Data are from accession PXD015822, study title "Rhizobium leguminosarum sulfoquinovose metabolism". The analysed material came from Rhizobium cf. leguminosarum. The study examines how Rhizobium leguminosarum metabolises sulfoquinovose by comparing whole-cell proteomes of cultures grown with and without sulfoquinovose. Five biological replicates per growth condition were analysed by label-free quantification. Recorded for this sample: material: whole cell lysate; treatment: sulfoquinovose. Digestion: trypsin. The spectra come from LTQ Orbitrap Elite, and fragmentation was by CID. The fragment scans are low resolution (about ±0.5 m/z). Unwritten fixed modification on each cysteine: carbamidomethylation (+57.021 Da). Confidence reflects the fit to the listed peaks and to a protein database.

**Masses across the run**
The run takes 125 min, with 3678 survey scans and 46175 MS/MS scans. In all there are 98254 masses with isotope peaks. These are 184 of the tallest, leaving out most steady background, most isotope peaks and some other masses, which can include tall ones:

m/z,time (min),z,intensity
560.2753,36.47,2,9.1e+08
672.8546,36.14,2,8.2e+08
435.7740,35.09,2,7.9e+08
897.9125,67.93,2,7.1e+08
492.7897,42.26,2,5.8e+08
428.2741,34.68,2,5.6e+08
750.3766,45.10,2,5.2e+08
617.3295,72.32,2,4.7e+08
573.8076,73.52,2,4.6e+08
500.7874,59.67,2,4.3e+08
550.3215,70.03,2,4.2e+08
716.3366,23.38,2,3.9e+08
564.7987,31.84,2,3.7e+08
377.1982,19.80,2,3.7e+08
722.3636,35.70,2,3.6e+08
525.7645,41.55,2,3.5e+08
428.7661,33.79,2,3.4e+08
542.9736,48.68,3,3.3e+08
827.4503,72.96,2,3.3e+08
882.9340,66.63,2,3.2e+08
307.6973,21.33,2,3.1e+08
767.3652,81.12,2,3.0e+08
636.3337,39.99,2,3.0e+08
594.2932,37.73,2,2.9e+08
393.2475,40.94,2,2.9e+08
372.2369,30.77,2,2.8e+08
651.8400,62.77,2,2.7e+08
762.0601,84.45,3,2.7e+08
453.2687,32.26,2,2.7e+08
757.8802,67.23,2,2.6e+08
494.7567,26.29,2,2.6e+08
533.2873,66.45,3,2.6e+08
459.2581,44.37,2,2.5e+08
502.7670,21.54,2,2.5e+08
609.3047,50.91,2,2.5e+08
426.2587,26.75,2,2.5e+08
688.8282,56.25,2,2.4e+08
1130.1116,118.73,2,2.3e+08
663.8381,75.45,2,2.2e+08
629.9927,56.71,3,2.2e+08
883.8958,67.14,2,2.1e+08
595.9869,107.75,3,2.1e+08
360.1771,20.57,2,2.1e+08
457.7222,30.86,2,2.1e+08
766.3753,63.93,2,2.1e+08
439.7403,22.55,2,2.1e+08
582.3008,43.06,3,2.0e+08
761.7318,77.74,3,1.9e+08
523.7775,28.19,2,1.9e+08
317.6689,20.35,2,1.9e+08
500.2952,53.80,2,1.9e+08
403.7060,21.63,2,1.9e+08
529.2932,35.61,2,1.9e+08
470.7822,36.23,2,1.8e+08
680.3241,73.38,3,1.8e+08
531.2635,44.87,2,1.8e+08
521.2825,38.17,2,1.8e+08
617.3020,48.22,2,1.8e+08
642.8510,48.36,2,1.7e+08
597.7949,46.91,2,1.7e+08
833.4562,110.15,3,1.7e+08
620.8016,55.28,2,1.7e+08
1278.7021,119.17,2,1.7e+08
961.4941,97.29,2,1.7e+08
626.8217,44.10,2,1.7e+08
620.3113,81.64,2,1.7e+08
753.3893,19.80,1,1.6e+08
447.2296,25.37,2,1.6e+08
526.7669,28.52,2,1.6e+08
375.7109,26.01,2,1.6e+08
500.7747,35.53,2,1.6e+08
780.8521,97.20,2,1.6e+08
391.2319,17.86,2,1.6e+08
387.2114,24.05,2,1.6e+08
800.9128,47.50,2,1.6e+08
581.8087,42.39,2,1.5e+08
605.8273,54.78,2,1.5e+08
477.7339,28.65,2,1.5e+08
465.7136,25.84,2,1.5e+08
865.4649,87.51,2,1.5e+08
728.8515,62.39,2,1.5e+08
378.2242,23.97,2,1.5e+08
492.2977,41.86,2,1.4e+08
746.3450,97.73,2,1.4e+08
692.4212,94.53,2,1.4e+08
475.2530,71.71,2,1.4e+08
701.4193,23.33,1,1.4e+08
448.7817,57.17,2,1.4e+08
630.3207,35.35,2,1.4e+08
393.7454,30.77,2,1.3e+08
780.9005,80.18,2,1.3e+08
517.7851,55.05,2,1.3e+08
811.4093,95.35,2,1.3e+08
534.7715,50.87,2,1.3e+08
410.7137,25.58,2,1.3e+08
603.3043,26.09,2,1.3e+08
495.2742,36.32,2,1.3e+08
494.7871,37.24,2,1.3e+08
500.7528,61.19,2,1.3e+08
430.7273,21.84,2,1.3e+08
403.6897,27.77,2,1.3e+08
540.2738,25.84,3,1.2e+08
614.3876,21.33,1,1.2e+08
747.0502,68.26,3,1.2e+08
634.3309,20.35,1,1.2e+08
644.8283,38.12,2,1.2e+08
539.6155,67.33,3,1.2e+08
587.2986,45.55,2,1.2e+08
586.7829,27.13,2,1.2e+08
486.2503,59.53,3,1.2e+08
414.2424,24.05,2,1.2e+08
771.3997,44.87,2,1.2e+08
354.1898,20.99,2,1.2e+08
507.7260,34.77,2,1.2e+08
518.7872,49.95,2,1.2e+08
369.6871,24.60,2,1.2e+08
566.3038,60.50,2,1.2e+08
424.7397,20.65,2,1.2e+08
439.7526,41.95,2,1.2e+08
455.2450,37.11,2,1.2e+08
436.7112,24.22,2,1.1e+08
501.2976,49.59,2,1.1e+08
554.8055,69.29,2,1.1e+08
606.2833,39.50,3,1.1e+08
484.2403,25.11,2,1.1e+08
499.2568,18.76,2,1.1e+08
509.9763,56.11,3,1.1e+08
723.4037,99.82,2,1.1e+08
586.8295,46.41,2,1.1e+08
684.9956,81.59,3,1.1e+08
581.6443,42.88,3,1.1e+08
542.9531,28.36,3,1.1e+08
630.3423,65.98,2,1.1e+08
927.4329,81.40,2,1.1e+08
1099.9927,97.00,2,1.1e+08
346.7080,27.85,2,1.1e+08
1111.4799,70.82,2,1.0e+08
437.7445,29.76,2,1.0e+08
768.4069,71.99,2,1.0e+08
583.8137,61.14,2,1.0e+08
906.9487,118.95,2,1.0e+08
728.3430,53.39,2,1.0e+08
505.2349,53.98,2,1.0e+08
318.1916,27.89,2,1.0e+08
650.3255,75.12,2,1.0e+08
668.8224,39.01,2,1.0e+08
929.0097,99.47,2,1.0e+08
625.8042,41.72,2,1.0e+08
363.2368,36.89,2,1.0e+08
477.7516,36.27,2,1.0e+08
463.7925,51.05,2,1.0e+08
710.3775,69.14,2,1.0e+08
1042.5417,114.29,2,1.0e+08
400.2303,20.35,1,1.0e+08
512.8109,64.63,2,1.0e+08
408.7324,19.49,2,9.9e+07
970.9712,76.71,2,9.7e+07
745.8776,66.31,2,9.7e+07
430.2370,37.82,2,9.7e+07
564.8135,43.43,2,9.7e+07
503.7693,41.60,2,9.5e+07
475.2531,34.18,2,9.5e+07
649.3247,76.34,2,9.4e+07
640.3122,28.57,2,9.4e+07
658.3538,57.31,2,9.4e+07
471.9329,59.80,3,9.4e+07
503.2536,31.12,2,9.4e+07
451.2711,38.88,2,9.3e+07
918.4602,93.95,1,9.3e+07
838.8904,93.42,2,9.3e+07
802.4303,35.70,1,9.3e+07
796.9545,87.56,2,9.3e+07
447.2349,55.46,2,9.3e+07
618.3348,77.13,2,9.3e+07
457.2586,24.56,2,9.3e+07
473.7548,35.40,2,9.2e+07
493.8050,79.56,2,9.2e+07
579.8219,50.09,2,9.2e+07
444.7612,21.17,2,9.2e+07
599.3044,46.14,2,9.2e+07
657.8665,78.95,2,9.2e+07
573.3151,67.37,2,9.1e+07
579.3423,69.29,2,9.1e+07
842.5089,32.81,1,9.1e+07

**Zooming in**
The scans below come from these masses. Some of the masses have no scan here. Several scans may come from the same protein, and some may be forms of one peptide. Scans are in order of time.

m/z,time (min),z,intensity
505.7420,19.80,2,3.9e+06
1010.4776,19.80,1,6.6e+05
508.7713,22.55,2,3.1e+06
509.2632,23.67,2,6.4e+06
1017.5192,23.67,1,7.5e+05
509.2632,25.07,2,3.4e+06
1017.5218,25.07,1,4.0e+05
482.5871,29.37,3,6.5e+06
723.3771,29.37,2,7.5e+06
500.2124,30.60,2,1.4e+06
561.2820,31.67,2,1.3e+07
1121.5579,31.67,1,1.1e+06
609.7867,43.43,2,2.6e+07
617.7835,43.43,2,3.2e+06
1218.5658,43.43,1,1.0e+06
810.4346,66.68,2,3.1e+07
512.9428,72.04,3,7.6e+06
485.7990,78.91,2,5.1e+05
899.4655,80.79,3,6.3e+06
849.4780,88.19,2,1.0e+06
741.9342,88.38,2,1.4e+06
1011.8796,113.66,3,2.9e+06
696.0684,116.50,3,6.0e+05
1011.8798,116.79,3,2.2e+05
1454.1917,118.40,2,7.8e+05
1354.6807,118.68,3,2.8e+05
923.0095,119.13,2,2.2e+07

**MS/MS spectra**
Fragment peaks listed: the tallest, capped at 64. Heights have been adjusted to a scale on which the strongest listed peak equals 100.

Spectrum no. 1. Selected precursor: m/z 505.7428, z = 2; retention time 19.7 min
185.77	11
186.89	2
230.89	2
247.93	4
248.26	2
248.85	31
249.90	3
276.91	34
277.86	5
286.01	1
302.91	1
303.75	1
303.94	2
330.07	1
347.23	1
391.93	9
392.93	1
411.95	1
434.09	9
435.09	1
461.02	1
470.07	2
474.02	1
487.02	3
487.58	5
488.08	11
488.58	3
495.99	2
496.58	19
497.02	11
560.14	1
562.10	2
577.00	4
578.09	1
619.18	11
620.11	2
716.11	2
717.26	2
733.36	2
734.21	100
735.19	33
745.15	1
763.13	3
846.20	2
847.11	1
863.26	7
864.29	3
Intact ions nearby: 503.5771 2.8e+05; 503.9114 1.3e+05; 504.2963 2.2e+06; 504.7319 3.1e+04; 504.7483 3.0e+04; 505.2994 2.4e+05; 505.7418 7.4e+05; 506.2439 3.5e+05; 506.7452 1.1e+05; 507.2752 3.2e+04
Top hit: FEDGQSVTK, 0.99
From: a variant or close relative of Aconitate hydratase (acnA, A0A7Y2R871, Rhizobium laguerreae)
Annotated peaks: 247.93 = y2 | 248.85 = a2 | 276.91 = b2 | 391.93 = b3 | 392.93 = b3 isotope | 434.09 = y4 | 435.09 = y4 isotope | 496.58 = p-H2O²⁺ | 577.00 = b5 | 578.09 = b5 isotope | 619.18 = y6 | 620.11 = y6 isotope | 734.21 = y7 | 735.19 = y7 isotope | 763.13 = b7 | 863.26 = y8

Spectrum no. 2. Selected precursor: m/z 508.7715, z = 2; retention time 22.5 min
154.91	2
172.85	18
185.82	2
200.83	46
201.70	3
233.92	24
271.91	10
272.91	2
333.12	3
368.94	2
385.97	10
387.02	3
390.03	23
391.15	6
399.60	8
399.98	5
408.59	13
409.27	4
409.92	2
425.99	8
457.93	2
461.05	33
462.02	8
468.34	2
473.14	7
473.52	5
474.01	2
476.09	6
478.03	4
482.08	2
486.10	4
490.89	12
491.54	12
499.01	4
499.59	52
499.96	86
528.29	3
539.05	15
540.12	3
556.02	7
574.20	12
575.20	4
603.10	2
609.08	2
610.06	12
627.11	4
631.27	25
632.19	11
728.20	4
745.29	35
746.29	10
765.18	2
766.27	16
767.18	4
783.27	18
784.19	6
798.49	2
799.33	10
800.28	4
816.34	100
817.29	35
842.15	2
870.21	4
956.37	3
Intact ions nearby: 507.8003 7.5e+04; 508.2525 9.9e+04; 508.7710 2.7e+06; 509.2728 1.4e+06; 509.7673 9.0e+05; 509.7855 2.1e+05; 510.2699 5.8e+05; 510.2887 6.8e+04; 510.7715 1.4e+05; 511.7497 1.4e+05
Top hit: AEANGLAGVSK, 0.99
From: Aconitate hydratase (acnA, A0A7Y2R871, Rhizobium laguerreae)
Annotated peaks: 172.85 = a2 | 200.83 = b2 | 233.92 = y2 | 271.91 = b3 | 333.12 = y3 | 368.94 = b4-NH3 | 385.97 = b4 | 387.02 = b4 isotope | 390.03 = y4 | 391.15 = y4 isotope | 408.59 = y9²⁺ | 425.99 = b5-NH3 | 461.05 = y5 | 462.02 = y5 isotope | 473.14 = y10²⁺ | 499.96 = p-H2O²⁺ | 539.05 = b6-NH3 | 540.12 = b6-NH3 isotope | 556.02 = b6 | 574.20 = y6 | 575.20 = y6 isotope | 609.08 = b7-H2O | 610.06 = b7-NH3 | 627.11 = b7 | 631.27 = y7 | 632.19 = y7 isotope | 728.20 = y8-NH3 | 745.29 = y8 | 746.29 = y8 isotope | 765.18 = b9-H2O | 766.27 = b9-NH3 | 767.18 = b9-NH3 isotope | 783.27 = b9 | 784.19 = b9 isotope | 799.33 = y9-NH3 | 800.28 = y9-NH3 isotope | 816.34 = y9 | 817.29 = y9 isotope | 870.21 = b10

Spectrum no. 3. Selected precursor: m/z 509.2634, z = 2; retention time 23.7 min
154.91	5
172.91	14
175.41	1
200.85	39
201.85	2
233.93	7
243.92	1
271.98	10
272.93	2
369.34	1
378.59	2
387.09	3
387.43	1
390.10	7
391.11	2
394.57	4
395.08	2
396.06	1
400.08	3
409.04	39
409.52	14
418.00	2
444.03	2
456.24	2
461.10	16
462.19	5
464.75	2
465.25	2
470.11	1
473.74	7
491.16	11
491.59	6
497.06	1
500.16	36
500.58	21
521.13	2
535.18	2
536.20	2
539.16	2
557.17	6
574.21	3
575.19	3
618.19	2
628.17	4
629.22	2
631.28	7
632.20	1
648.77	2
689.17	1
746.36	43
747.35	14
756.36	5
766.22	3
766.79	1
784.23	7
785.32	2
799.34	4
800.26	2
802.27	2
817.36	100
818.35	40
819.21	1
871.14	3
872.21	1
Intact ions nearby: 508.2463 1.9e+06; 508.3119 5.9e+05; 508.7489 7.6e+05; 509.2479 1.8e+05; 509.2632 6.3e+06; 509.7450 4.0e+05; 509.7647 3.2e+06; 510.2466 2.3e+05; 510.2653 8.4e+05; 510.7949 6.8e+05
Against scan 2, the neutral mass is about 0.98 Da heavier. Shared peaks include that scan's b2, b3, y2, y4, y5, y6, y7 and y9²⁺.
Top hit: AEAN(+0.98)GLAGVSK, 0.99
From: Aconitate hydratase (acnA, A0A7Y2R871, Rhizobium laguerreae)
Annotated peaks: 172.91 = a2 | 200.85 = b2 | 233.93 = y2 | 271.98 = b3 | 387.09 = b4 | 390.10 = y4 | 391.11 = y4 isotope | 409.04 = y9²⁺ | 444.03 = b5 | 461.10 = y5 | 462.19 = y5 isotope | 473.74 = y10²⁺ | 500.16 = p-H2O²⁺ | 574.21 = y6 | 628.17 = b7 | 629.22 = b7 isotope | 631.28 = y7 | 632.20 = y7 isotope | 746.36 = y8 | 747.35 = y8 isotope | 766.22 = b9-H2O | 784.23 = b9 | 785.32 = b9 isotope | 799.34 = y9-H2O | 817.36 = y9 | 818.35 = y9 isotope | 871.14 = b10 | 872.21 = b10 isotope

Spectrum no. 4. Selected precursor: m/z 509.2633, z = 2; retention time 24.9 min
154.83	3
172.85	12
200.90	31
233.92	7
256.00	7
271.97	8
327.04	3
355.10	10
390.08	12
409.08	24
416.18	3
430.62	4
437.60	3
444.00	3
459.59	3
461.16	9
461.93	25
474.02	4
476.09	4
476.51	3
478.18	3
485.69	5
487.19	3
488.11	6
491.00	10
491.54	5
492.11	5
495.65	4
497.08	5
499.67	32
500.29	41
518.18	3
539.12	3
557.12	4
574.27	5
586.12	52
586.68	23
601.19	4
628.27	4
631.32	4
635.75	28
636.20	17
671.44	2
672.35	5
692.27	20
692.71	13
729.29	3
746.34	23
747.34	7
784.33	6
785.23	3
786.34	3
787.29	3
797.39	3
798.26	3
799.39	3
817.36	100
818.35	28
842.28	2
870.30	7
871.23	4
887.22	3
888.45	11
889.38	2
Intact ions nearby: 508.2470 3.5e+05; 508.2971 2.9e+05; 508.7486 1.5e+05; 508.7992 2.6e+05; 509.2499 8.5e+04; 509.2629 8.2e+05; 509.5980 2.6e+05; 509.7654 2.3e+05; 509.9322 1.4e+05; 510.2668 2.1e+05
The same precursor as scan 3. Recurring here: scan 3's y2, y4, y5, y6, y7, y8, y9 and y9²⁺.
Top hit: AEAN(+0.98)GLAGVSK, 0.99
From: Aconitate hydratase (acnA, A0A7Y2R871, Rhizobium laguerreae)
Annotated peaks: 172.85 = a2 | 200.90 = b2 | 233.92 = y2 | 271.97 = b3 | 390.08 = y4 | 409.08 = y9²⁺ | 444.00 = b5 | 461.16 = y5 | 500.29 = p-H2O²⁺ | 539.12 = b6-H2O | 557.12 = b6 | 574.27 = y6 | 628.27 = b7 | 631.32 = y7 | 729.29 = y8-NH3 | 746.34 = y8 | 747.34 = y8 isotope | 784.33 = b9 | 785.23 = b9 isotope | 817.36 = y9 | 818.35 = y9 isotope

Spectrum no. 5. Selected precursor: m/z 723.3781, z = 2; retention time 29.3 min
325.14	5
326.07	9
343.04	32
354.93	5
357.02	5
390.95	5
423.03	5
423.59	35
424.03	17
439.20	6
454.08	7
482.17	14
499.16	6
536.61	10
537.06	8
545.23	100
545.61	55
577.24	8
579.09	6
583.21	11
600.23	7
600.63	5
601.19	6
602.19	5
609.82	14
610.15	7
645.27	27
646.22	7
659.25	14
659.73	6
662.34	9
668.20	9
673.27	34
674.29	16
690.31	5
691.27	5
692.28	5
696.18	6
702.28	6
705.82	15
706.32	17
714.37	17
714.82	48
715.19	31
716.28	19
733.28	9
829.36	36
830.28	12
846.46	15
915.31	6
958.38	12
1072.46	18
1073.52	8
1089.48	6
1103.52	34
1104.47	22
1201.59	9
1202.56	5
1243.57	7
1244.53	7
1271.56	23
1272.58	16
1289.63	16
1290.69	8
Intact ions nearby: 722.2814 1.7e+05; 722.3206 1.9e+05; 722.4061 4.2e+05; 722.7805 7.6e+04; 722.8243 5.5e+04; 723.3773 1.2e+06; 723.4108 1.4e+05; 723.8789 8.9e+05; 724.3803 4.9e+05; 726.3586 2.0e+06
Top hit: GAVENEIAYRPAR, 0.99
From: Aconitate hydratase (acnA, A0A7Y2R871, Rhizobium laguerreae)
Annotated peaks: 325.14 = y3-H2O | 326.07 = y3-NH3 | 343.04 = y3 | 357.02 = b4 | 423.59 = y7²⁺ | 454.08 = b5-NH3 | 482.17 = y4-NH3 | 499.16 = y4 | 545.23 = y9²⁺ | 583.21 = b6-NH3 | 600.23 = b6 | 609.82 = y10²⁺ | 645.27 = y5-NH3 | 646.22 = y5-NH3 isotope | 659.25 = y11²⁺ | 662.34 = y5 | 696.18 = b7-NH3 | 714.37 = p-H2O²⁺ | 715.19 = p-NH3²⁺ | 733.28 = y6 | 846.46 = y7 | 958.38 = y8-NH3 | 1072.46 = y9-NH3 | 1073.52 = y9-NH3 isotope | 1089.48 = y9 | 1103.52 = b10 | 1104.47 = b10 isotope | 1201.59 = y10-NH3 | 1202.56 = y10-NH3 isotope | 1243.57 = a12 | 1271.56 = b12 | 1272.58 = b12 isotope

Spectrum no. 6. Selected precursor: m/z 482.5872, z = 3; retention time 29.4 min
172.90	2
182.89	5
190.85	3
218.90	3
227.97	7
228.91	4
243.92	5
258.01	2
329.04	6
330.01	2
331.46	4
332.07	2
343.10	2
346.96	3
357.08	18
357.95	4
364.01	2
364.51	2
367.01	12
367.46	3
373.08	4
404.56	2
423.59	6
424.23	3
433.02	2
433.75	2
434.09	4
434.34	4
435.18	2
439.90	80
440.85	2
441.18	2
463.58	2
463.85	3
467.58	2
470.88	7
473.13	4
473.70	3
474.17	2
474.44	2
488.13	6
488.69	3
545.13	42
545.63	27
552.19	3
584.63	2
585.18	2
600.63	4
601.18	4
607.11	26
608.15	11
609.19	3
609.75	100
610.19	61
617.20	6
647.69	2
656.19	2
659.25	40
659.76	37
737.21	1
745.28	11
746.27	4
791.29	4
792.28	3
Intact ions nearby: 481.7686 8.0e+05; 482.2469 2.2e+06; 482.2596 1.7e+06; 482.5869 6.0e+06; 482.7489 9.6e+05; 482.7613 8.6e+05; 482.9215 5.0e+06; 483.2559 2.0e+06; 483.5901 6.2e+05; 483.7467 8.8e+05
The same neutral mass as scan 5, in a different charge state and at about the same time. Recurring here: scan 5's y9²⁺, y10²⁺ and y11²⁺.
Top hit: GAVENEIAYRPAR, 0.99
From: Aconitate hydratase (acnA, A0A7Y2R871, Rhizobium laguerreae)
Annotated peaks: 357.08 = b4 or b7²⁺ | 367.01 = y6²⁺ | 439.90 = y11³⁺ | 488.13 = y8²⁺ | 545.13 = y9²⁺ | 552.19 = b10²⁺ | 609.75 = y10²⁺ | 659.25 = y11²⁺

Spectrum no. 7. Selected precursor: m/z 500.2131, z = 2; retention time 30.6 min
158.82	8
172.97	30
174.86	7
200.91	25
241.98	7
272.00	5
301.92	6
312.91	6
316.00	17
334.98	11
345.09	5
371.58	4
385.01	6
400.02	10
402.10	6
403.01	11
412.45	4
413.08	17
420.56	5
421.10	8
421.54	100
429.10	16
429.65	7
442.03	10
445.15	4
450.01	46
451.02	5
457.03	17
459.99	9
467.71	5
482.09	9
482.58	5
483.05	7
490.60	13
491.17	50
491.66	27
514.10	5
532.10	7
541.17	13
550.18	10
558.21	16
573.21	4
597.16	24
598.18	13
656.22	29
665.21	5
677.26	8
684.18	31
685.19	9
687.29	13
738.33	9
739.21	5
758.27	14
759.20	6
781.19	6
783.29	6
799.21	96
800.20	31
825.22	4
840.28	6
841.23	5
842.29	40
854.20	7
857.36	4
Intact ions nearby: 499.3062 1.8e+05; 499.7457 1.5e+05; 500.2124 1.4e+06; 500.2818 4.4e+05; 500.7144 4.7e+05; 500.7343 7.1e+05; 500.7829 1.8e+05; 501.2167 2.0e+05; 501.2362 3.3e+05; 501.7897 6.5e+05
Top hit: SLDSFN(+0.98)CR, 0.99
From: Aconitate hydratase (acnA, A0A7Y2R871, Rhizobium laguerreae)
Annotated peaks: 172.97 = a2 | 174.86 = y1 | 200.91 = b2 | 316.00 = b3 | 334.98 = y2 | 385.01 = b4-H2O | 400.02 = y6²⁺ | 403.01 = b4 | 450.01 = y3 | 451.02 = y3 isotope | 457.03 = y7²⁺ | 491.17 = p-H2O²⁺ | 532.10 = b5-H2O | 550.18 = b5 | 597.16 = y4 | 665.21 = b6 | 684.18 = y5 | 685.19 = y5 isotope | 781.19 = y6-H2O | 799.21 = y6 | 800.20 = y6 isotope | 825.22 = b7

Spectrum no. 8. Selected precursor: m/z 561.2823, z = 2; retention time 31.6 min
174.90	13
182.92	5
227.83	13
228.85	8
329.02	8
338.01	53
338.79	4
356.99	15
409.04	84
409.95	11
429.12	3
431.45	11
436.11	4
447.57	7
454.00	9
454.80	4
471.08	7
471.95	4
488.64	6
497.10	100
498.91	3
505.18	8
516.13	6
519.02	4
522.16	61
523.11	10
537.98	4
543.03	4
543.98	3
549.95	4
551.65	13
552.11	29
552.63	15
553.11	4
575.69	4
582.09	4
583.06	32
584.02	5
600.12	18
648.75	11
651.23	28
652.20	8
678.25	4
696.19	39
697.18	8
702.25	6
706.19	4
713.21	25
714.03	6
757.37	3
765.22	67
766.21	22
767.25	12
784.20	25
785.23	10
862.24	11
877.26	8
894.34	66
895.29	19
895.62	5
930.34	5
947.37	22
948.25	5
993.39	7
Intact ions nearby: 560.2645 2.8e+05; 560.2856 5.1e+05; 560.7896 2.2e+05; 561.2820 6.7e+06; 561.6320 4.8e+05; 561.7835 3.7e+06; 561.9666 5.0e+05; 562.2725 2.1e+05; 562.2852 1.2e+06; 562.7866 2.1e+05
Compared with scan 5, this peptide measures about 324.19 Da lighter. Shared peaks include scan 5's b4 and b6. Shifted by that mass: scan 5's b12 to 947.37 (b9 here), y4 to 174.90 (y1 here), y5 to 338.01 (y2 here), y6 to 409.04 (y3 here), y7 to 522.16 (y4 here).
Top hit: GAVENEIAYR, 0.99
From: Aconitate hydratase (acnA, A0A7Y2R871, Rhizobium laguerreae)
Annotated peaks: 174.90 = y1 | 227.83 = b3 | 329.02 = a4 | 338.01 = y2 | 356.99 = b4 | 409.04 = y3 | 409.95 = y3 isotope | 447.57 = y7²⁺ | 454.00 = b5-NH3 | 471.08 = b5 | 497.10 = y8²⁺ | 505.18 = y4-NH3 | 522.16 = y4 | 523.11 = y4 isotope | 552.11 = p-H2O²⁺ | 582.09 = b6-H2O | 583.06 = b6-NH3 | 584.02 = b6-NH3 isotope | 600.12 = b6 | 651.23 = y5 | 652.20 = y5 isotope | 696.19 = b7-NH3 | 697.18 = b7-NH3 isotope | 713.21 = b7 | 714.03 = b7 isotope | 765.22 = y6 | 784.20 = b8 | 785.23 = b8 isotope | 877.26 = y7-NH3 | 894.34 = y7 | 895.29 = y7 isotope | 930.34 = b9-NH3 | 947.37 = b9 | 948.25 = b9 isotope | 993.39 = y8

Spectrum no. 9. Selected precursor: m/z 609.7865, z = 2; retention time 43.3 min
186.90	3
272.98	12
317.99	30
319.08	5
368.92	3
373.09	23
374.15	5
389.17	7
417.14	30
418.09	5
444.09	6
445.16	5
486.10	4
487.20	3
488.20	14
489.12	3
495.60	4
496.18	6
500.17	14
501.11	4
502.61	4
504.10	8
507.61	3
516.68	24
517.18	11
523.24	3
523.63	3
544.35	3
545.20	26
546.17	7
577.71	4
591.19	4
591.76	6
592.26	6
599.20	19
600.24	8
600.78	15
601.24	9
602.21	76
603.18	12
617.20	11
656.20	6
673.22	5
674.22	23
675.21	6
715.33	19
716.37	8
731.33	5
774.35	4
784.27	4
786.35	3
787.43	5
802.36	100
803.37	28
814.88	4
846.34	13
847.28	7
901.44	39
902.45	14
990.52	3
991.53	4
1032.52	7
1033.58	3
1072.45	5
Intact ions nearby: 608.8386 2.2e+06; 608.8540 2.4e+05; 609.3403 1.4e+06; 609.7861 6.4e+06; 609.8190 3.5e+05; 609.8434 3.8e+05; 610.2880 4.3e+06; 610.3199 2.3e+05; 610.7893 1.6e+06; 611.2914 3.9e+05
Top hit: DAMVSLGGDPEK, 0.99
From: Aconitate hydratase (acnA, A0A7Y2R871, Rhizobium laguerreae)
Annotated peaks: 186.90 = b2 | 317.99 = b3 | 373.09 = y3 | 374.15 = y3 isotope | 389.17 = a4 | 417.14 = b4 | 418.09 = b4 isotope | 486.10 = b5-H2O | 488.20 = y4 | 489.12 = y4 isotope | 504.10 = b5 | 516.68 = y10²⁺ | 545.20 = y5 | 546.17 = y5 isotope | 599.20 = b6-H2O | 600.24 = b6-H2O isotope | 600.78 = p-H2O²⁺ | 602.21 = y6 | 603.18 = y6 isotope | 617.20 = b6 | 656.20 = b7-H2O | 674.22 = b7 | 675.21 = b7 isotope | 715.33 = y7 | 716.37 = y7 isotope | 731.33 = b8 | 784.27 = y8-H2O | 802.36 = y8 | 803.37 = y8 isotope | 846.34 = b9 | 847.28 = b9 isotope | 901.44 = y9 | 902.45 = y9 isotope | 1032.52 = y10 | 1033.58 = y10 isotope | 1072.45 = b11

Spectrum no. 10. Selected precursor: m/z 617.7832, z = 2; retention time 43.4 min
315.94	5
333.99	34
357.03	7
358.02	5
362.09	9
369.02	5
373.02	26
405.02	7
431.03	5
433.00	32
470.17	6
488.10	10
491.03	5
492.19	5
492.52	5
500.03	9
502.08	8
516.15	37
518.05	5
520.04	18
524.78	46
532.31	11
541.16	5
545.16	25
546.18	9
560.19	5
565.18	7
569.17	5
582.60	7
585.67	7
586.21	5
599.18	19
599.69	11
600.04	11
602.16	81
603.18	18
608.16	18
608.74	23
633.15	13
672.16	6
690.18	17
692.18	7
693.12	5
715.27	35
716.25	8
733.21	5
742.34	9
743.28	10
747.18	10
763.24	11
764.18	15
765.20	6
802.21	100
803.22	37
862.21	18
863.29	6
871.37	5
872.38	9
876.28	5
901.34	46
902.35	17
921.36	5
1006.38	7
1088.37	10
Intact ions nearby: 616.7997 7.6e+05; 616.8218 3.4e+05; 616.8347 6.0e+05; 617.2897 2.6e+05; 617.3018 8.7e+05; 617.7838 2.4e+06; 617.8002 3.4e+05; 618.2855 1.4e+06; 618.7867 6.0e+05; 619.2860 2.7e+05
Compared with scan 9, the neutral mass is about 15.99 Da heavier. Shared peaks include scan 9's y3, y4, y5, y6, y7, y8 and y9. Shifted by that mass: scan 9's b3 to 333.99, b4 to 433.00, b5 to 520.04, b6 to 633.15, b7 to 690.18.
Top hit: DAM(+15.99)VSLGGDPEK, 0.99
From: Aconitate hydratase (acnA, A0A7Y2R871, Rhizobium laguerreae)
Annotated peaks: 315.94 = b3-H2O | 333.99 = b3 | 373.02 = y3 | 405.02 = a4 | 433.00 = b4 | 470.17 = y4-H2O | 488.10 = y4 | 502.08 = b5-H2O | 520.04 = b5 | 524.78 = y10²⁺ | 545.16 = y5 | 546.18 = y5 isotope | 560.19 = y11²⁺ | 602.16 = y6 | 603.18 = y6 isotope | 608.74 = p-H2O²⁺ | 633.15 = b6 | 672.16 = b7-H2O | 690.18 = b7 | 715.27 = y7 | 716.25 = y7 isotope | 747.18 = b8 | 802.21 = y8 | 803.22 = y8 isotope | 862.21 = b9 | 863.29 = b9 isotope | 901.34 = y9 | 902.35 = y9 isotope | 1088.37 = b11

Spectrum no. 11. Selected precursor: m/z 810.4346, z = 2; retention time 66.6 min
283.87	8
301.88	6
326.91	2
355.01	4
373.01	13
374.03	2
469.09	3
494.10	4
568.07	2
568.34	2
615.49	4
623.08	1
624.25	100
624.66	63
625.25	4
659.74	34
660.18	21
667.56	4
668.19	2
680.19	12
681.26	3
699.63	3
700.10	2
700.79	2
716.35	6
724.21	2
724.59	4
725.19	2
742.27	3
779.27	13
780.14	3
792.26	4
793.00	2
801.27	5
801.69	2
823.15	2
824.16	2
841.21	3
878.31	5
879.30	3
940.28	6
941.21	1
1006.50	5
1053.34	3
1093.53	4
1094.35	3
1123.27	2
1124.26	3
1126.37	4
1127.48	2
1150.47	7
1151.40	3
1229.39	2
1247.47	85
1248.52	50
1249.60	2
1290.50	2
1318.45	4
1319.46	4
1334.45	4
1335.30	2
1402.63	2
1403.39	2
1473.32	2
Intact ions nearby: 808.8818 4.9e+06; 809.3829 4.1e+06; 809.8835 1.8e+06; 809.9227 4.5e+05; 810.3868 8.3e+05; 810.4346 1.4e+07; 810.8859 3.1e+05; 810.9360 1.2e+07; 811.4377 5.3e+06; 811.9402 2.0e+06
Top hit: TSLAPGSQVVGEYLAK, 0.99
From: Aconitate hydratase (acnA, A0A7Y2R871, Rhizobium laguerreae)
Annotated peaks: 283.87 = b3-H2O | 301.88 = b3 | 355.01 = b4-H2O | 373.01 = b4 | 374.03 = b4 isotope | 494.10 = y4 | 624.25 = y12²⁺ | 659.74 = y13²⁺ | 680.19 = y6 | 681.26 = y6 isotope | 716.35 = y14²⁺ | 724.21 = b8-H2O | 725.19 = b8-NH3 | 742.27 = b8 | 779.27 = y7 | 780.14 = y7 isotope | 801.27 = p-H2O²⁺ | 841.21 = b9 | 878.31 = y8 | 940.28 = b10 | 941.21 = b10 isotope | 1006.50 = y9 | 1093.53 = y10 | 1094.35 = y10 isotope | 1126.37 = b12 | 1127.48 = b12 isotope | 1150.47 = y11 | 1151.40 = y11 isotope | 1247.47 = y12 | 1248.52 = y12 isotope | 1318.45 = y13 | 1319.46 = y13 isotope | 1402.63 = b14

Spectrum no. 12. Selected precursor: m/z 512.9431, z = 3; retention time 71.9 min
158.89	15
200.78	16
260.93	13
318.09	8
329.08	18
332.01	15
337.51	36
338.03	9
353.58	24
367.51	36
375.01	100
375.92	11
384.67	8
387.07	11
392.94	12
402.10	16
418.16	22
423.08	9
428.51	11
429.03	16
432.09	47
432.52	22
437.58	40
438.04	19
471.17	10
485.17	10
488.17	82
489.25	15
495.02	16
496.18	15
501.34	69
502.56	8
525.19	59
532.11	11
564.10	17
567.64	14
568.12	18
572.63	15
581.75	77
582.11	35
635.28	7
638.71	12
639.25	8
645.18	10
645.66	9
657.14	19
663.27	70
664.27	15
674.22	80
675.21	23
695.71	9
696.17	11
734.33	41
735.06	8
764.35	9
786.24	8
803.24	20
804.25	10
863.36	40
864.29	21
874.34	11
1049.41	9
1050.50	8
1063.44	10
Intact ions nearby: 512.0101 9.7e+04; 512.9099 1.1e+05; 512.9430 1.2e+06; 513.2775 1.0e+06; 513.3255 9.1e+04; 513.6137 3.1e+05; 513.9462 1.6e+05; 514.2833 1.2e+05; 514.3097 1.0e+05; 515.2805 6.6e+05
Top hit: EHILAVAEWLNNK, 0.99
From: Aconitate hydratase (acnA, A0A7Y2R871, Rhizobium laguerreae)
Annotated peaks: 158.89 = immonium W | 260.93 = y2 | 332.01 = b6²⁺ | 337.51 = y5²⁺ | 367.51 = b7²⁺ | 375.01 = y3 | 375.92 = y3 isotope | 402.10 = y6²⁺ | 423.08 = b8-H2O²⁺ | 432.09 = b8²⁺ | 437.58 = y7²⁺ | 471.17 = y4-NH3 | 488.17 = y4 | 489.25 = y4 isotope | 525.19 = b9²⁺ | 581.75 = b10²⁺ | 638.71 = b11²⁺ | 663.27 = b6 | 664.27 = b6 isotope | 674.22 = y5 | 675.21 = y5 isotope | 695.71 = b12²⁺ | 734.33 = b7 | 786.24 = y6-NH3 | 803.24 = y6 | 804.25 = y6 isotope | 863.36 = b8 | 864.29 = b8 isotope | 874.34 = y7 | 1049.41 = b9

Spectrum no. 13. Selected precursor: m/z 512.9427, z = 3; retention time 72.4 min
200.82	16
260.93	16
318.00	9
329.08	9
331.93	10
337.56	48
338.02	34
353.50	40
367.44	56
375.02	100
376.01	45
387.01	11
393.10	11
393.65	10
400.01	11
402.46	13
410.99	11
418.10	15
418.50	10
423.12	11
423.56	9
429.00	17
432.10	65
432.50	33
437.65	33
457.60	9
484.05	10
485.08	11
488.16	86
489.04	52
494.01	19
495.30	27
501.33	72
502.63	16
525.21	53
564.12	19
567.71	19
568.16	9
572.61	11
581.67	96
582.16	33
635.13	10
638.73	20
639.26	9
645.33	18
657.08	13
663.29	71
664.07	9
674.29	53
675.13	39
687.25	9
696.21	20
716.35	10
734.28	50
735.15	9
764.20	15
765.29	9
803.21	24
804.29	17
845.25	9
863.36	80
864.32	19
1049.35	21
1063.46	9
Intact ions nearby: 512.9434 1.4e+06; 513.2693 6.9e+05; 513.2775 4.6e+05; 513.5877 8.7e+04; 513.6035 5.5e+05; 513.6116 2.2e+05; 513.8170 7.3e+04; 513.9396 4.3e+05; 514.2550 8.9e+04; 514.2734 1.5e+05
The same precursor as scan 12. Shared peaks include that scan's b11²⁺, y2, y3, y4, y5, y5²⁺, y6 and y7²⁺.
Top hit: EHILAVAEWLNNK, 0.99
From: Aconitate hydratase (acnA, A0A7Y2R871, Rhizobium laguerreae)
Annotated peaks: 260.93 = y2 | 331.93 = b6²⁺ | 337.56 = y5²⁺ | 367.44 = b7²⁺ | 375.02 = y3 | 423.12 = b8-H2O²⁺ | 432.10 = b8²⁺ | 437.65 = y7²⁺ | 488.16 = y4 | 525.21 = b9²⁺ | 564.12 = b5 | 581.67 = b10²⁺ | 638.73 = b11²⁺ | 663.29 = b6 | 674.29 = y5 | 696.21 = b12²⁺ | 734.28 = b7 | 735.15 = b7 isotope | 803.21 = y6 | 863.36 = b8 | 864.32 = b8 isotope | 1049.35 = b9

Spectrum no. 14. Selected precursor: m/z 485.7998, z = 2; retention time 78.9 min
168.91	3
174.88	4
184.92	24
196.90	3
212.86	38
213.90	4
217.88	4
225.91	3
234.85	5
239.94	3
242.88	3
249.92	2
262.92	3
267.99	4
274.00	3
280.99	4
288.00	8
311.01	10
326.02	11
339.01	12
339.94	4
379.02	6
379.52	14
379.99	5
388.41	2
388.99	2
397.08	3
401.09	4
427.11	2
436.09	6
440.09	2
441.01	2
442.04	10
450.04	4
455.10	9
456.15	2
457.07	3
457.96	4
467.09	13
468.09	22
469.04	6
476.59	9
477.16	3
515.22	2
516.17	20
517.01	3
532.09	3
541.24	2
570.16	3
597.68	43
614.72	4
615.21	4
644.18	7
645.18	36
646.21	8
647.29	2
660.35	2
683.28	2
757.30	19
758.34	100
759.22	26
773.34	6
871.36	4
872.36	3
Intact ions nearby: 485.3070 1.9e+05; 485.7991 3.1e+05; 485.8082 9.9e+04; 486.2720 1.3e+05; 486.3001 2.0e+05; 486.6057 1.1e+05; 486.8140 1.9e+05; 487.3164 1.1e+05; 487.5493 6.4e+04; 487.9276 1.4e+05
Top hit: VLLEN(+0.98)LLR, 0.99
From: Aconitate hydratase (acnA, A0A7Y2R871, Rhizobium laguerreae)
Annotated peaks: 174.88 = y1 | 184.92 = a2 | 212.86 = b2 | 288.00 = y2 | 326.02 = b3 | 379.52 = y6²⁺ | 401.09 = y3 | 455.10 = b4 | 456.15 = b4 isotope | 476.59 = p-H2O²⁺ | 516.17 = y4 | 517.01 = y4 isotope | 570.16 = b5 | 645.18 = y5 | 646.21 = y5 isotope | 683.28 = b6 | 758.34 = y6 | 759.22 = y6 isotope | 871.36 = y7 | 872.36 = y7 isotope

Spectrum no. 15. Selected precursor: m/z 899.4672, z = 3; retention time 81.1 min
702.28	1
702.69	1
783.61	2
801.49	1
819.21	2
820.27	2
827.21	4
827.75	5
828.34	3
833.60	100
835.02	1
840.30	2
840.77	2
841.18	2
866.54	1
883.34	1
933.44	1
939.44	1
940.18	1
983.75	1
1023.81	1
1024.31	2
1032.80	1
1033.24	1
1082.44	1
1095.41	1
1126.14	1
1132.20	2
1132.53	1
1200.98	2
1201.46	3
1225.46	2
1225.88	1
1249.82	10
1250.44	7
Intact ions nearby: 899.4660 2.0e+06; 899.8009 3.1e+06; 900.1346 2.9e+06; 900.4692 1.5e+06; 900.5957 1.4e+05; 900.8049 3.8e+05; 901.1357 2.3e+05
Top hit: VVPPGTGICHQVNLEYLGQTVWTK, 0.90
From: Aconitate hydratase (acnA, A0A7Y2R871, Rhizobium laguerreae)
Annotated peaks: 819.21 = y7 | 833.60 = y22³⁺ | 840.30 = y14²⁺ | 1201.46 = y21²⁺ | 1249.82 = y22²⁺

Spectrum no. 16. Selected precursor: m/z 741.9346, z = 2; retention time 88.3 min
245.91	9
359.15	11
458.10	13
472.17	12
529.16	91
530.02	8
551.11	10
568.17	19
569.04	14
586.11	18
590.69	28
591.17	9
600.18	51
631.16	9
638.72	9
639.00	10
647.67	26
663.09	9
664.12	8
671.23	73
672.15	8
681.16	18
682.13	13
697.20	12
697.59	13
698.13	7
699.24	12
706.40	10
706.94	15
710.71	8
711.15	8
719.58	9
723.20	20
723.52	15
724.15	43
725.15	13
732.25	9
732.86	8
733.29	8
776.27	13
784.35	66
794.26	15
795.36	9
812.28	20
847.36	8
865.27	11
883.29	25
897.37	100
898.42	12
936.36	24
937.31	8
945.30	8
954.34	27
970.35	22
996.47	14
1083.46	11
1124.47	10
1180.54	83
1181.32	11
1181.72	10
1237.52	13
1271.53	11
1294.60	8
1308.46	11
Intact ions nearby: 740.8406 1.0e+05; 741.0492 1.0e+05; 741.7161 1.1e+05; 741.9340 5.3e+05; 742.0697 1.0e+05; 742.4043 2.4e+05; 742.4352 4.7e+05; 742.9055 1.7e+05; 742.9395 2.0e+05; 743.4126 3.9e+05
Top hit: TSNPSVLIAAGLLAR, 0.99
From: Aconitate hydratase (acnA, A0A7Y2R871, Rhizobium laguerreae)
Annotated peaks: 245.91 = y2 | 359.15 = y3 | 472.17 = y4 | 529.16 = y5 | 530.02 = y5 isotope | 568.17 = b6-H2O | 586.11 = b6 | 590.69 = y12²⁺ | 600.18 = y6 | 671.23 = y7 | 672.15 = y7 isotope | 681.16 = b7-H2O | 699.24 = b7 | 732.86 = p-H2O²⁺ | 784.35 = y8 | 794.26 = b8-H2O | 795.36 = b8-H2O isotope | 812.28 = b8 | 865.27 = b9-H2O | 883.29 = b9 | 897.37 = y9 | 898.42 = y9 isotope | 936.36 = b10-H2O | 954.34 = b10 | 996.47 = y10 | 1083.46 = y11 | 1124.47 = b12 | 1180.54 = y12 | 1237.52 = b13 | 1294.60 = y13 | 1308.46 = b14

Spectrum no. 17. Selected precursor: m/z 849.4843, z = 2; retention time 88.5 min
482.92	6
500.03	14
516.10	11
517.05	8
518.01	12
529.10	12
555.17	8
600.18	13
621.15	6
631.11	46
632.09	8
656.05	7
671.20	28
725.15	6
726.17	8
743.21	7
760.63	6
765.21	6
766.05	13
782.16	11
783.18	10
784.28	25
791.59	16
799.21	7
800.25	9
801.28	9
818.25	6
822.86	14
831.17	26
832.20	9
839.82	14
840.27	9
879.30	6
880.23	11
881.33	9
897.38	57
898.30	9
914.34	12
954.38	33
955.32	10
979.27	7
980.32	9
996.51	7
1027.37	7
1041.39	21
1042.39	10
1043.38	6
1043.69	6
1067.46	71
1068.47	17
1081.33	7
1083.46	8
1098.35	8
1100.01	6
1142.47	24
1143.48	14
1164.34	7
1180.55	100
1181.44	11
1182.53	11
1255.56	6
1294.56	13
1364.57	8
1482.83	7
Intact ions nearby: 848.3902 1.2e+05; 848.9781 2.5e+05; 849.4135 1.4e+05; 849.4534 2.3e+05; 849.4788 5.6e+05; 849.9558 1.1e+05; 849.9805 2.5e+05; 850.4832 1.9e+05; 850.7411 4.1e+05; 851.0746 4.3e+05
Against scan 16, the neutral mass is about 215.10 Da heavier. The peaks in common include scan 16's y6, y7, y8, y9, y10, y11, y12 and y13. Shifted by that mass: that scan's b6 to 801.28 (b8 here), b7 to 914.34 (b9 here), b8 to 1027.37 (b10 here), b9 to 1098.35 (b11 here).
Top hit: TNTSNPSVLIAAGLLAR, 0.90
From: Aconitate hydratase (acnA, A0A7Y2R871, Rhizobium laguerreae)
Annotated peaks: 500.03 = b5-H2O | 518.01 = b5 | 529.10 = y5 | 600.18 = y6 | 671.20 = y7 | 784.28 = y8 | 801.28 = b8 | 840.27 = p-H2O²⁺ | 879.30 = y9-H2O | 897.38 = y9 | 898.30 = y9 isotope | 914.34 = b9 | 996.51 = y10 | 1027.37 = b10 | 1081.33 = b11-NH3 | 1083.46 = y11 | 1098.35 = b11 | 1180.55 = y12 | 1181.44 = y12 isotope | 1294.56 = y13 | 1364.57 = y14-NH3

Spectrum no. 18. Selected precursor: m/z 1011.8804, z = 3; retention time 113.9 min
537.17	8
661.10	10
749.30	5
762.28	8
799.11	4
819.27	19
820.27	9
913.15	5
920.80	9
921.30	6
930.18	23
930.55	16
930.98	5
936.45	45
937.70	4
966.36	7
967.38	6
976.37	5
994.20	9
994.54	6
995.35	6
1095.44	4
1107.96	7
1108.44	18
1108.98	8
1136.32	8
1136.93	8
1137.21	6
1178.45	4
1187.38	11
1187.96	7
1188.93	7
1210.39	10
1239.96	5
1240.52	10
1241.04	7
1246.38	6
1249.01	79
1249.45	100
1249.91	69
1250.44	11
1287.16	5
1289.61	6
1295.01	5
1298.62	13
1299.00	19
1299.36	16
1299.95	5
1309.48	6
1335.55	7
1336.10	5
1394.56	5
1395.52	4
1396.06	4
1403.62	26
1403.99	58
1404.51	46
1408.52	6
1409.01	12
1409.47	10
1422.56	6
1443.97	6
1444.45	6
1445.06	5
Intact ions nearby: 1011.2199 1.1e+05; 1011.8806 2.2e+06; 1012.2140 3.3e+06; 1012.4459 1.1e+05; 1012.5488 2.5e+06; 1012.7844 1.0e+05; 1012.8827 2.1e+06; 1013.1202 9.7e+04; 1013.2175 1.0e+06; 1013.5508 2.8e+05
Top hit: INPLVPVDLVIDHSVIVDEFGTPQAFAK, 0.99
From: Aconitate hydratase (acnA, A0A7Y2R871, Rhizobium laguerreae)
Annotated peaks: 537.17 = b5 | 661.10 = y6 | 762.28 = y7 | 819.27 = y8 | 820.27 = y8 isotope | 936.45 = y26³⁺ | 966.36 = y9 | 1095.44 = y10 | 1108.44 = b20²⁺ | 1136.32 = b21²⁺ | 1187.38 = b22²⁺ | 1210.39 = y11 | 1240.52 = y23-NH3²⁺ or y23-H2O²⁺ | 1249.45 = y23²⁺ | 1299.00 = y24²⁺ | 1299.36 = b24²⁺ | 1309.48 = y12 | 1403.99 = y26²⁺ | 1404.51 = y13-H2O | 1409.01 = b26²⁺ | 1422.56 = y13

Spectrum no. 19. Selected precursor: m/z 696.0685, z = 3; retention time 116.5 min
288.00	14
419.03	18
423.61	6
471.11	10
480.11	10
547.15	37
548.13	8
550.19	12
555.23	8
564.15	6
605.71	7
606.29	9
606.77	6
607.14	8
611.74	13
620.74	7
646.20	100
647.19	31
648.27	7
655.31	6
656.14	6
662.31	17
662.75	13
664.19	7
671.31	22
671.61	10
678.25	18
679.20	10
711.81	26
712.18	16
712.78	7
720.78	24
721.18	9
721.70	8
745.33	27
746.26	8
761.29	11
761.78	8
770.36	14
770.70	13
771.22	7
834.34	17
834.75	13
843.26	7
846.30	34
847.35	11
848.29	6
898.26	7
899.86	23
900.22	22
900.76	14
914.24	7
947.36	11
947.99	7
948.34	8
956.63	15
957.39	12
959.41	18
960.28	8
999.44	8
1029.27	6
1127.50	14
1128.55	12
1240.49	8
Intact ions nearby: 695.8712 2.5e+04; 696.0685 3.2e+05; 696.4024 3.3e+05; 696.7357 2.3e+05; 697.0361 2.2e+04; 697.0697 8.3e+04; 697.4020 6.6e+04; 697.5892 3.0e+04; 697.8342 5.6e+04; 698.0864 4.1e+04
Top hit: LKEGVTATDLVLTVVQMLR, 0.90
From: Aconitate hydratase (acnA, A0A7Y2R871, Rhizobium laguerreae)
Annotated peaks: 288.00 = y2 | 419.03 = y3 | 423.61 = y7²⁺ | 480.11 = y8²⁺ | 547.15 = y4 | 548.13 = y4 isotope | 555.23 = b11-H2O²⁺ | 564.15 = b11²⁺ | 611.74 = b12-H2O²⁺ | 620.74 = b12²⁺ | 646.20 = y5 | 647.19 = y5 isotope | 662.31 = b13-H2O²⁺ | 671.61 = b13²⁺ | 711.81 = b14-H2O²⁺ | 720.78 = b14²⁺ or y13-H2O²⁺ | 745.33 = y6 | 746.26 = y6 isotope | 761.29 = b15-H2O²⁺ | 770.36 = b15²⁺ | 834.34 = b16²⁺ | 846.30 = y7 | 847.35 = y7 isotope | 898.26 = b9-NH3 | 899.86 = b17²⁺ | 947.36 = b18-H2O²⁺ | 956.63 = b18²⁺ | 959.41 = y8 | 960.28 = y8 isotope | 1127.50 = b11 | 1128.55 = b11 isotope | 1240.49 = b12

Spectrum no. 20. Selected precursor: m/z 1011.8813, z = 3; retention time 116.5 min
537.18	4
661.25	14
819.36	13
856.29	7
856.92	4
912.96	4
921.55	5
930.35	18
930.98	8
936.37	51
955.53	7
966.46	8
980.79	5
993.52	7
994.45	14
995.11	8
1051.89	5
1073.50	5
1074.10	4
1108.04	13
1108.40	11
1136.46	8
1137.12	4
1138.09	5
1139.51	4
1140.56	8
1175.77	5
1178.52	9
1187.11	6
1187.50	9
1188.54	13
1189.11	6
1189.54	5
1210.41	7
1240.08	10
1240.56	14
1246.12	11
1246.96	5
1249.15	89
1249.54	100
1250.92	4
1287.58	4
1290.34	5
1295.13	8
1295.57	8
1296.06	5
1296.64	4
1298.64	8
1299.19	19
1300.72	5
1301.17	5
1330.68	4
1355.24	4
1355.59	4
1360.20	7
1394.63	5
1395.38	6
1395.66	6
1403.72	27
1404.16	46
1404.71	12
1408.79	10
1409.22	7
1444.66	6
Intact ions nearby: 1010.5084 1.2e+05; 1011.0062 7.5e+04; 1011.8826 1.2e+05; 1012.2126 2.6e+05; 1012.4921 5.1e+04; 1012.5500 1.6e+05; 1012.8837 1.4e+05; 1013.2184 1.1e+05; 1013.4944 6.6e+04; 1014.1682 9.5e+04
Same precursor as scan 18, but 3 min later. Shared peaks include that scan's y6, y8, y9, y11, y23²⁺, y24²⁺, y26²⁺ and y26³⁺.
Top hit: INPLVPVDLVIDHSVIVDEFGTPQAFAK, 0.90
From: Aconitate hydratase (acnA, A0A7Y2R871, Rhizobium laguerreae)
Annotated peaks: 537.18 = b5 | 661.25 = y6 | 819.36 = y8 | 930.98 = y17²⁺ | 936.37 = y26³⁺ | 966.46 = y9 | 1108.04 = b20²⁺ | 1178.52 = b22-NH3²⁺ or b22-H2O²⁺ | 1187.50 = b22²⁺ | 1210.41 = y11 | 1240.08 = y23-H2O²⁺ | 1249.54 = y23²⁺ | 1298.64 = y24²⁺ | 1355.24 = y25²⁺ | 1404.16 = y26²⁺ | 1408.79 = b26²⁺ or b13-NH3

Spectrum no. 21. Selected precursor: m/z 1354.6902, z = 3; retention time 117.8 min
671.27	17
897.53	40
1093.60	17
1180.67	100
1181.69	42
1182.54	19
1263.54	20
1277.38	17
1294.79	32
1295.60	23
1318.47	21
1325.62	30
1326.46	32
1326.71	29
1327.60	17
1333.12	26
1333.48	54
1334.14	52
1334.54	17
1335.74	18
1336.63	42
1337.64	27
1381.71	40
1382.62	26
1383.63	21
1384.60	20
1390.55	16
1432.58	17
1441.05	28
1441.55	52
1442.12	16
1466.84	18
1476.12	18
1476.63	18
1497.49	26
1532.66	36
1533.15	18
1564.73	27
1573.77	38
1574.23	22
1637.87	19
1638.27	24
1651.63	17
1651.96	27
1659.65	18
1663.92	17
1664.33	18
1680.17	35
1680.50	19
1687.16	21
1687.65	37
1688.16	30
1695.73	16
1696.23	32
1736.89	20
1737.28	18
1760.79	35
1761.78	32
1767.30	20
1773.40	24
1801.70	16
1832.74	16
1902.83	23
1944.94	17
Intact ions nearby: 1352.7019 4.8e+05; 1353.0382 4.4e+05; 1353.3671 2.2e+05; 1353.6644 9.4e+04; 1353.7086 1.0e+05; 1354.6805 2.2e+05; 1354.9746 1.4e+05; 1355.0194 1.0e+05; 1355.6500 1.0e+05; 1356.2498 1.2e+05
Against scan 17, this peptide measures about 2364.09 Da heavier. The peaks in common include scan 17's y7, y9, y12 and y13.
Top hit: YAVEGTDFDLGHGDVAIAAITSCTN(+0.98)TSNPSVLIAAGLLAR, 0.55; YAVEGTDFDLGHGDVAIAAITSCTNTSNPSVLIAAGLLAR with an M+1 precursor, 0.30
From: a variant or close relative of Aconitate hydratase (acnA, A0A7Y2R871, Rhizobium laguerreae)
Annotated peaks, assuming the first: 671.27 = y7 | 897.53 = y9 | 1093.60 = b22-H2O²⁺ | 1180.67 = y12 | 1181.69 = y12 isotope | 1294.79 = y13 | 1295.60 = y13 isotope | 1381.71 = y14 | 1382.62 = y14 isotope | 1432.58 = b28-H2O²⁺ | 1441.55 = b28²⁺ | 1476.12 = y30²⁺ | 1532.66 = y31²⁺ | 1574.23 = b31-H2O²⁺ | 1664.33 = y33²⁺ | 1696.23 = b33²⁺ | 1760.79 = b17 | 1761.78 = b17 isotope | 1767.30 = b35²⁺ | 1902.83 = b19 | 1944.94 = b39²⁺

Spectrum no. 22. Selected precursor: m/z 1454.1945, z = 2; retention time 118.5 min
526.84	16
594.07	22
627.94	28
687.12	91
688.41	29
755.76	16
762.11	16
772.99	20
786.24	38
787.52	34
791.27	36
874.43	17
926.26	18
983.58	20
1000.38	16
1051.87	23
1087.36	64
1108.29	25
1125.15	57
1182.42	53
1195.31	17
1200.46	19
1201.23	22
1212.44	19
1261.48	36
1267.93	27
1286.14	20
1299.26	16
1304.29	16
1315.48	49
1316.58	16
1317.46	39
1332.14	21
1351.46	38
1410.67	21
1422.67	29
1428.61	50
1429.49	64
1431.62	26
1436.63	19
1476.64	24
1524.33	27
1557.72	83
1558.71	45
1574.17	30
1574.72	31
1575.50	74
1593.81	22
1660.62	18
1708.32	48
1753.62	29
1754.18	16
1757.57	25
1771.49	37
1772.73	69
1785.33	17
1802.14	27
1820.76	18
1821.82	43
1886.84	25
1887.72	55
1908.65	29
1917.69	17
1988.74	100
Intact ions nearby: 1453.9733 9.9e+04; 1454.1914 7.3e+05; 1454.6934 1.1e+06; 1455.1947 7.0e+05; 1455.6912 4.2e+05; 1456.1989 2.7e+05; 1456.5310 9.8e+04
Top hit: DGDGSELVFTDTLELDLSDVVPSMAGPK, 0.90
From: a variant or close relative of Aconitate hydratase (acnA, A0A7Y2R871, Rhizobium laguerreae)
Annotated peaks: 687.12 = y7 | 786.24 = y8 | 1000.38 = y10 | 1087.36 = y11 | 1108.29 = a11 | 1182.42 = y12-H2O | 1200.46 = y12 | 1315.48 = y13 | 1316.58 = y13 isotope | 1410.67 = y14-H2O | 1428.61 = y14 | 1557.72 = y15 | 1558.71 = y15 isotope | 1820.76 = b17 | 1886.84 = y18

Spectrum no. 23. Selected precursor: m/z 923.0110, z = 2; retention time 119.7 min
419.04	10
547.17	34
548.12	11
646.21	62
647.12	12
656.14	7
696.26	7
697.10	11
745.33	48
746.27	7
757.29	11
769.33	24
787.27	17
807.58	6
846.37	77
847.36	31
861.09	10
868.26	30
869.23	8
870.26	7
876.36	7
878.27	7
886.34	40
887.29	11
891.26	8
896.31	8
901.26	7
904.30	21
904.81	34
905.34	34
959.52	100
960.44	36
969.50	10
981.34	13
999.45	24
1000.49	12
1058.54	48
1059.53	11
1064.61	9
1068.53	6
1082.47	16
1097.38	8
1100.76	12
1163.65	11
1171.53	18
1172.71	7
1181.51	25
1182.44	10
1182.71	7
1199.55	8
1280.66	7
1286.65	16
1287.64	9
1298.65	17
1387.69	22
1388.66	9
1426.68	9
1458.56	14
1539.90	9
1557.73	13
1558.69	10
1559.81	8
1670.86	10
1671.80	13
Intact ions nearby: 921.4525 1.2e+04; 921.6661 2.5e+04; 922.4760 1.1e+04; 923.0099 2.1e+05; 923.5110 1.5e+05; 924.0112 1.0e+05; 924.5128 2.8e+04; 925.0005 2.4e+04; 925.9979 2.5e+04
Compared with scan 19, the neutral mass is about 241.18 Da lighter. Shared peaks include scan 19's y3, y4, y5, y6, y7 and y8. Moved by the same mass: that scan's b11 to 886.34 (b9 here), b12 to 999.45 (b10 here).
Top hit: EGVTATDLVLTVVQMLR, 0.99
From: Aconitate hydratase (acnA, A0A7Y2R871, Rhizobium laguerreae)
Annotated peaks: 419.04 = y3 | 547.17 = y4 | 548.12 = y4 isotope | 646.21 = y5 | 647.12 = y5 isotope | 656.14 = b7-H2O | 745.33 = y6 | 746.27 = y6 isotope | 769.33 = b8-H2O | 787.27 = b8 | 846.37 = y7 | 847.36 = y7 isotope | 868.26 = b9-H2O | 869.23 = b9-H2O isotope | 886.34 = b9 | 887.29 = b9 isotope | 959.52 = y8 | 960.44 = y8 isotope | 981.34 = b10-H2O | 999.45 = b10 | 1000.49 = b10 isotope | 1058.54 = y9 | 1059.53 = y9 isotope | 1082.47 = b11-H2O | 1171.53 = y10 | 1172.71 = y10 isotope | 1181.51 = b12-H2O | 1182.44 = b12-H2O isotope | 1199.55 = b12 | 1280.66 = b13-H2O | 1286.65 = y11 | 1287.64 = y11 isotope | 1298.65 = b13 | 1387.69 = y12 | 1388.66 = y12 isotope | 1426.68 = b14 | 1557.73 = b15 | 1558.69 = b15 isotope | 1559.81 = y14 | 1670.86 = b16 | 1671.80 = b16 isotope

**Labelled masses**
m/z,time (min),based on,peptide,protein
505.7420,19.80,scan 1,FEDGQSVTK,a variant or close relative of acnA
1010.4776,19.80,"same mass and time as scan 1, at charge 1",FEDGQSVTK,a variant or close relative of acnA
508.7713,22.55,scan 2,AEANGLAGVSK,acnA
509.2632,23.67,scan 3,AEAN(+0.98)GLAGVSK,acnA
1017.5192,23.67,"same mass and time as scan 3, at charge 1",AEAN(+0.98)GLAGVSK,acnA
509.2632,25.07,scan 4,AEAN(+0.98)GLAGVSK,acnA
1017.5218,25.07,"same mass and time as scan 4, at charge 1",AEAN(+0.98)GLAGVSK,acnA
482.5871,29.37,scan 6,GAVENEIAYRPAR,acnA
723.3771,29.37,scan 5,GAVENEIAYRPAR,acnA
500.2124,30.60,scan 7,SLDSFN(+0.98)CR,acnA
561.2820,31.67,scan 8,GAVENEIAYR,acnA
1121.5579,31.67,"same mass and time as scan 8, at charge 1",GAVENEIAYR,acnA
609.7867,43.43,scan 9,DAMVSLGGDPEK,acnA
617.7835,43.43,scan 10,DAM(+15.99)VSLGGDPEK,acnA
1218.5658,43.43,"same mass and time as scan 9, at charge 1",DAMVSLGGDPEK,acnA
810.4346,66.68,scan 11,TSLAPGSQVVGEYLAK,acnA
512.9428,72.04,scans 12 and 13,EHILAVAEWLNNK,acnA
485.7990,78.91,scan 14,VLLEN(+0.98)LLR,acnA
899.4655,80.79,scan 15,VVPPGTGICHQVNLEYLGQTVWTK,acnA
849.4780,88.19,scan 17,TNTSNPSVLIAAGLLAR,acnA
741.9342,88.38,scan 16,TSNPSVLIAAGLLAR,acnA
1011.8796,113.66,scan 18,INPLVPVDLVIDHSVIVDEFGTPQAFAK,acnA
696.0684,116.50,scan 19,LKEGVTATDLVLTVVQMLR,acnA
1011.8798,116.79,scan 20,INPLVPVDLVIDHSVIVDEFGTPQAFAK,acnA
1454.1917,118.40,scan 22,DGDGSELVFTDTLELDLSDVVPSMAGPK,a variant or close relative of acnA
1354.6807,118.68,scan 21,YAVEGTDFDLGHGDVAIAAITSCTN(+0.98)TSNPSVLIAAGLLAR (uncertain),a variant or close relative of acnA
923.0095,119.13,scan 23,EGVTATDLVLTVVQMLR,acnA

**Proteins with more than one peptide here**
- Scans 1, 2, 3, 4, 5, 6, 7, 8, 9, 10, 11, 12, 13, 14, 15, 16, 17, 18, 19, 20, 21, 22 and 23: 17 peptides of Aconitate hydratase (acnA, A0A7Y2R871, Rhizobium laguerreae) or of its close relatives.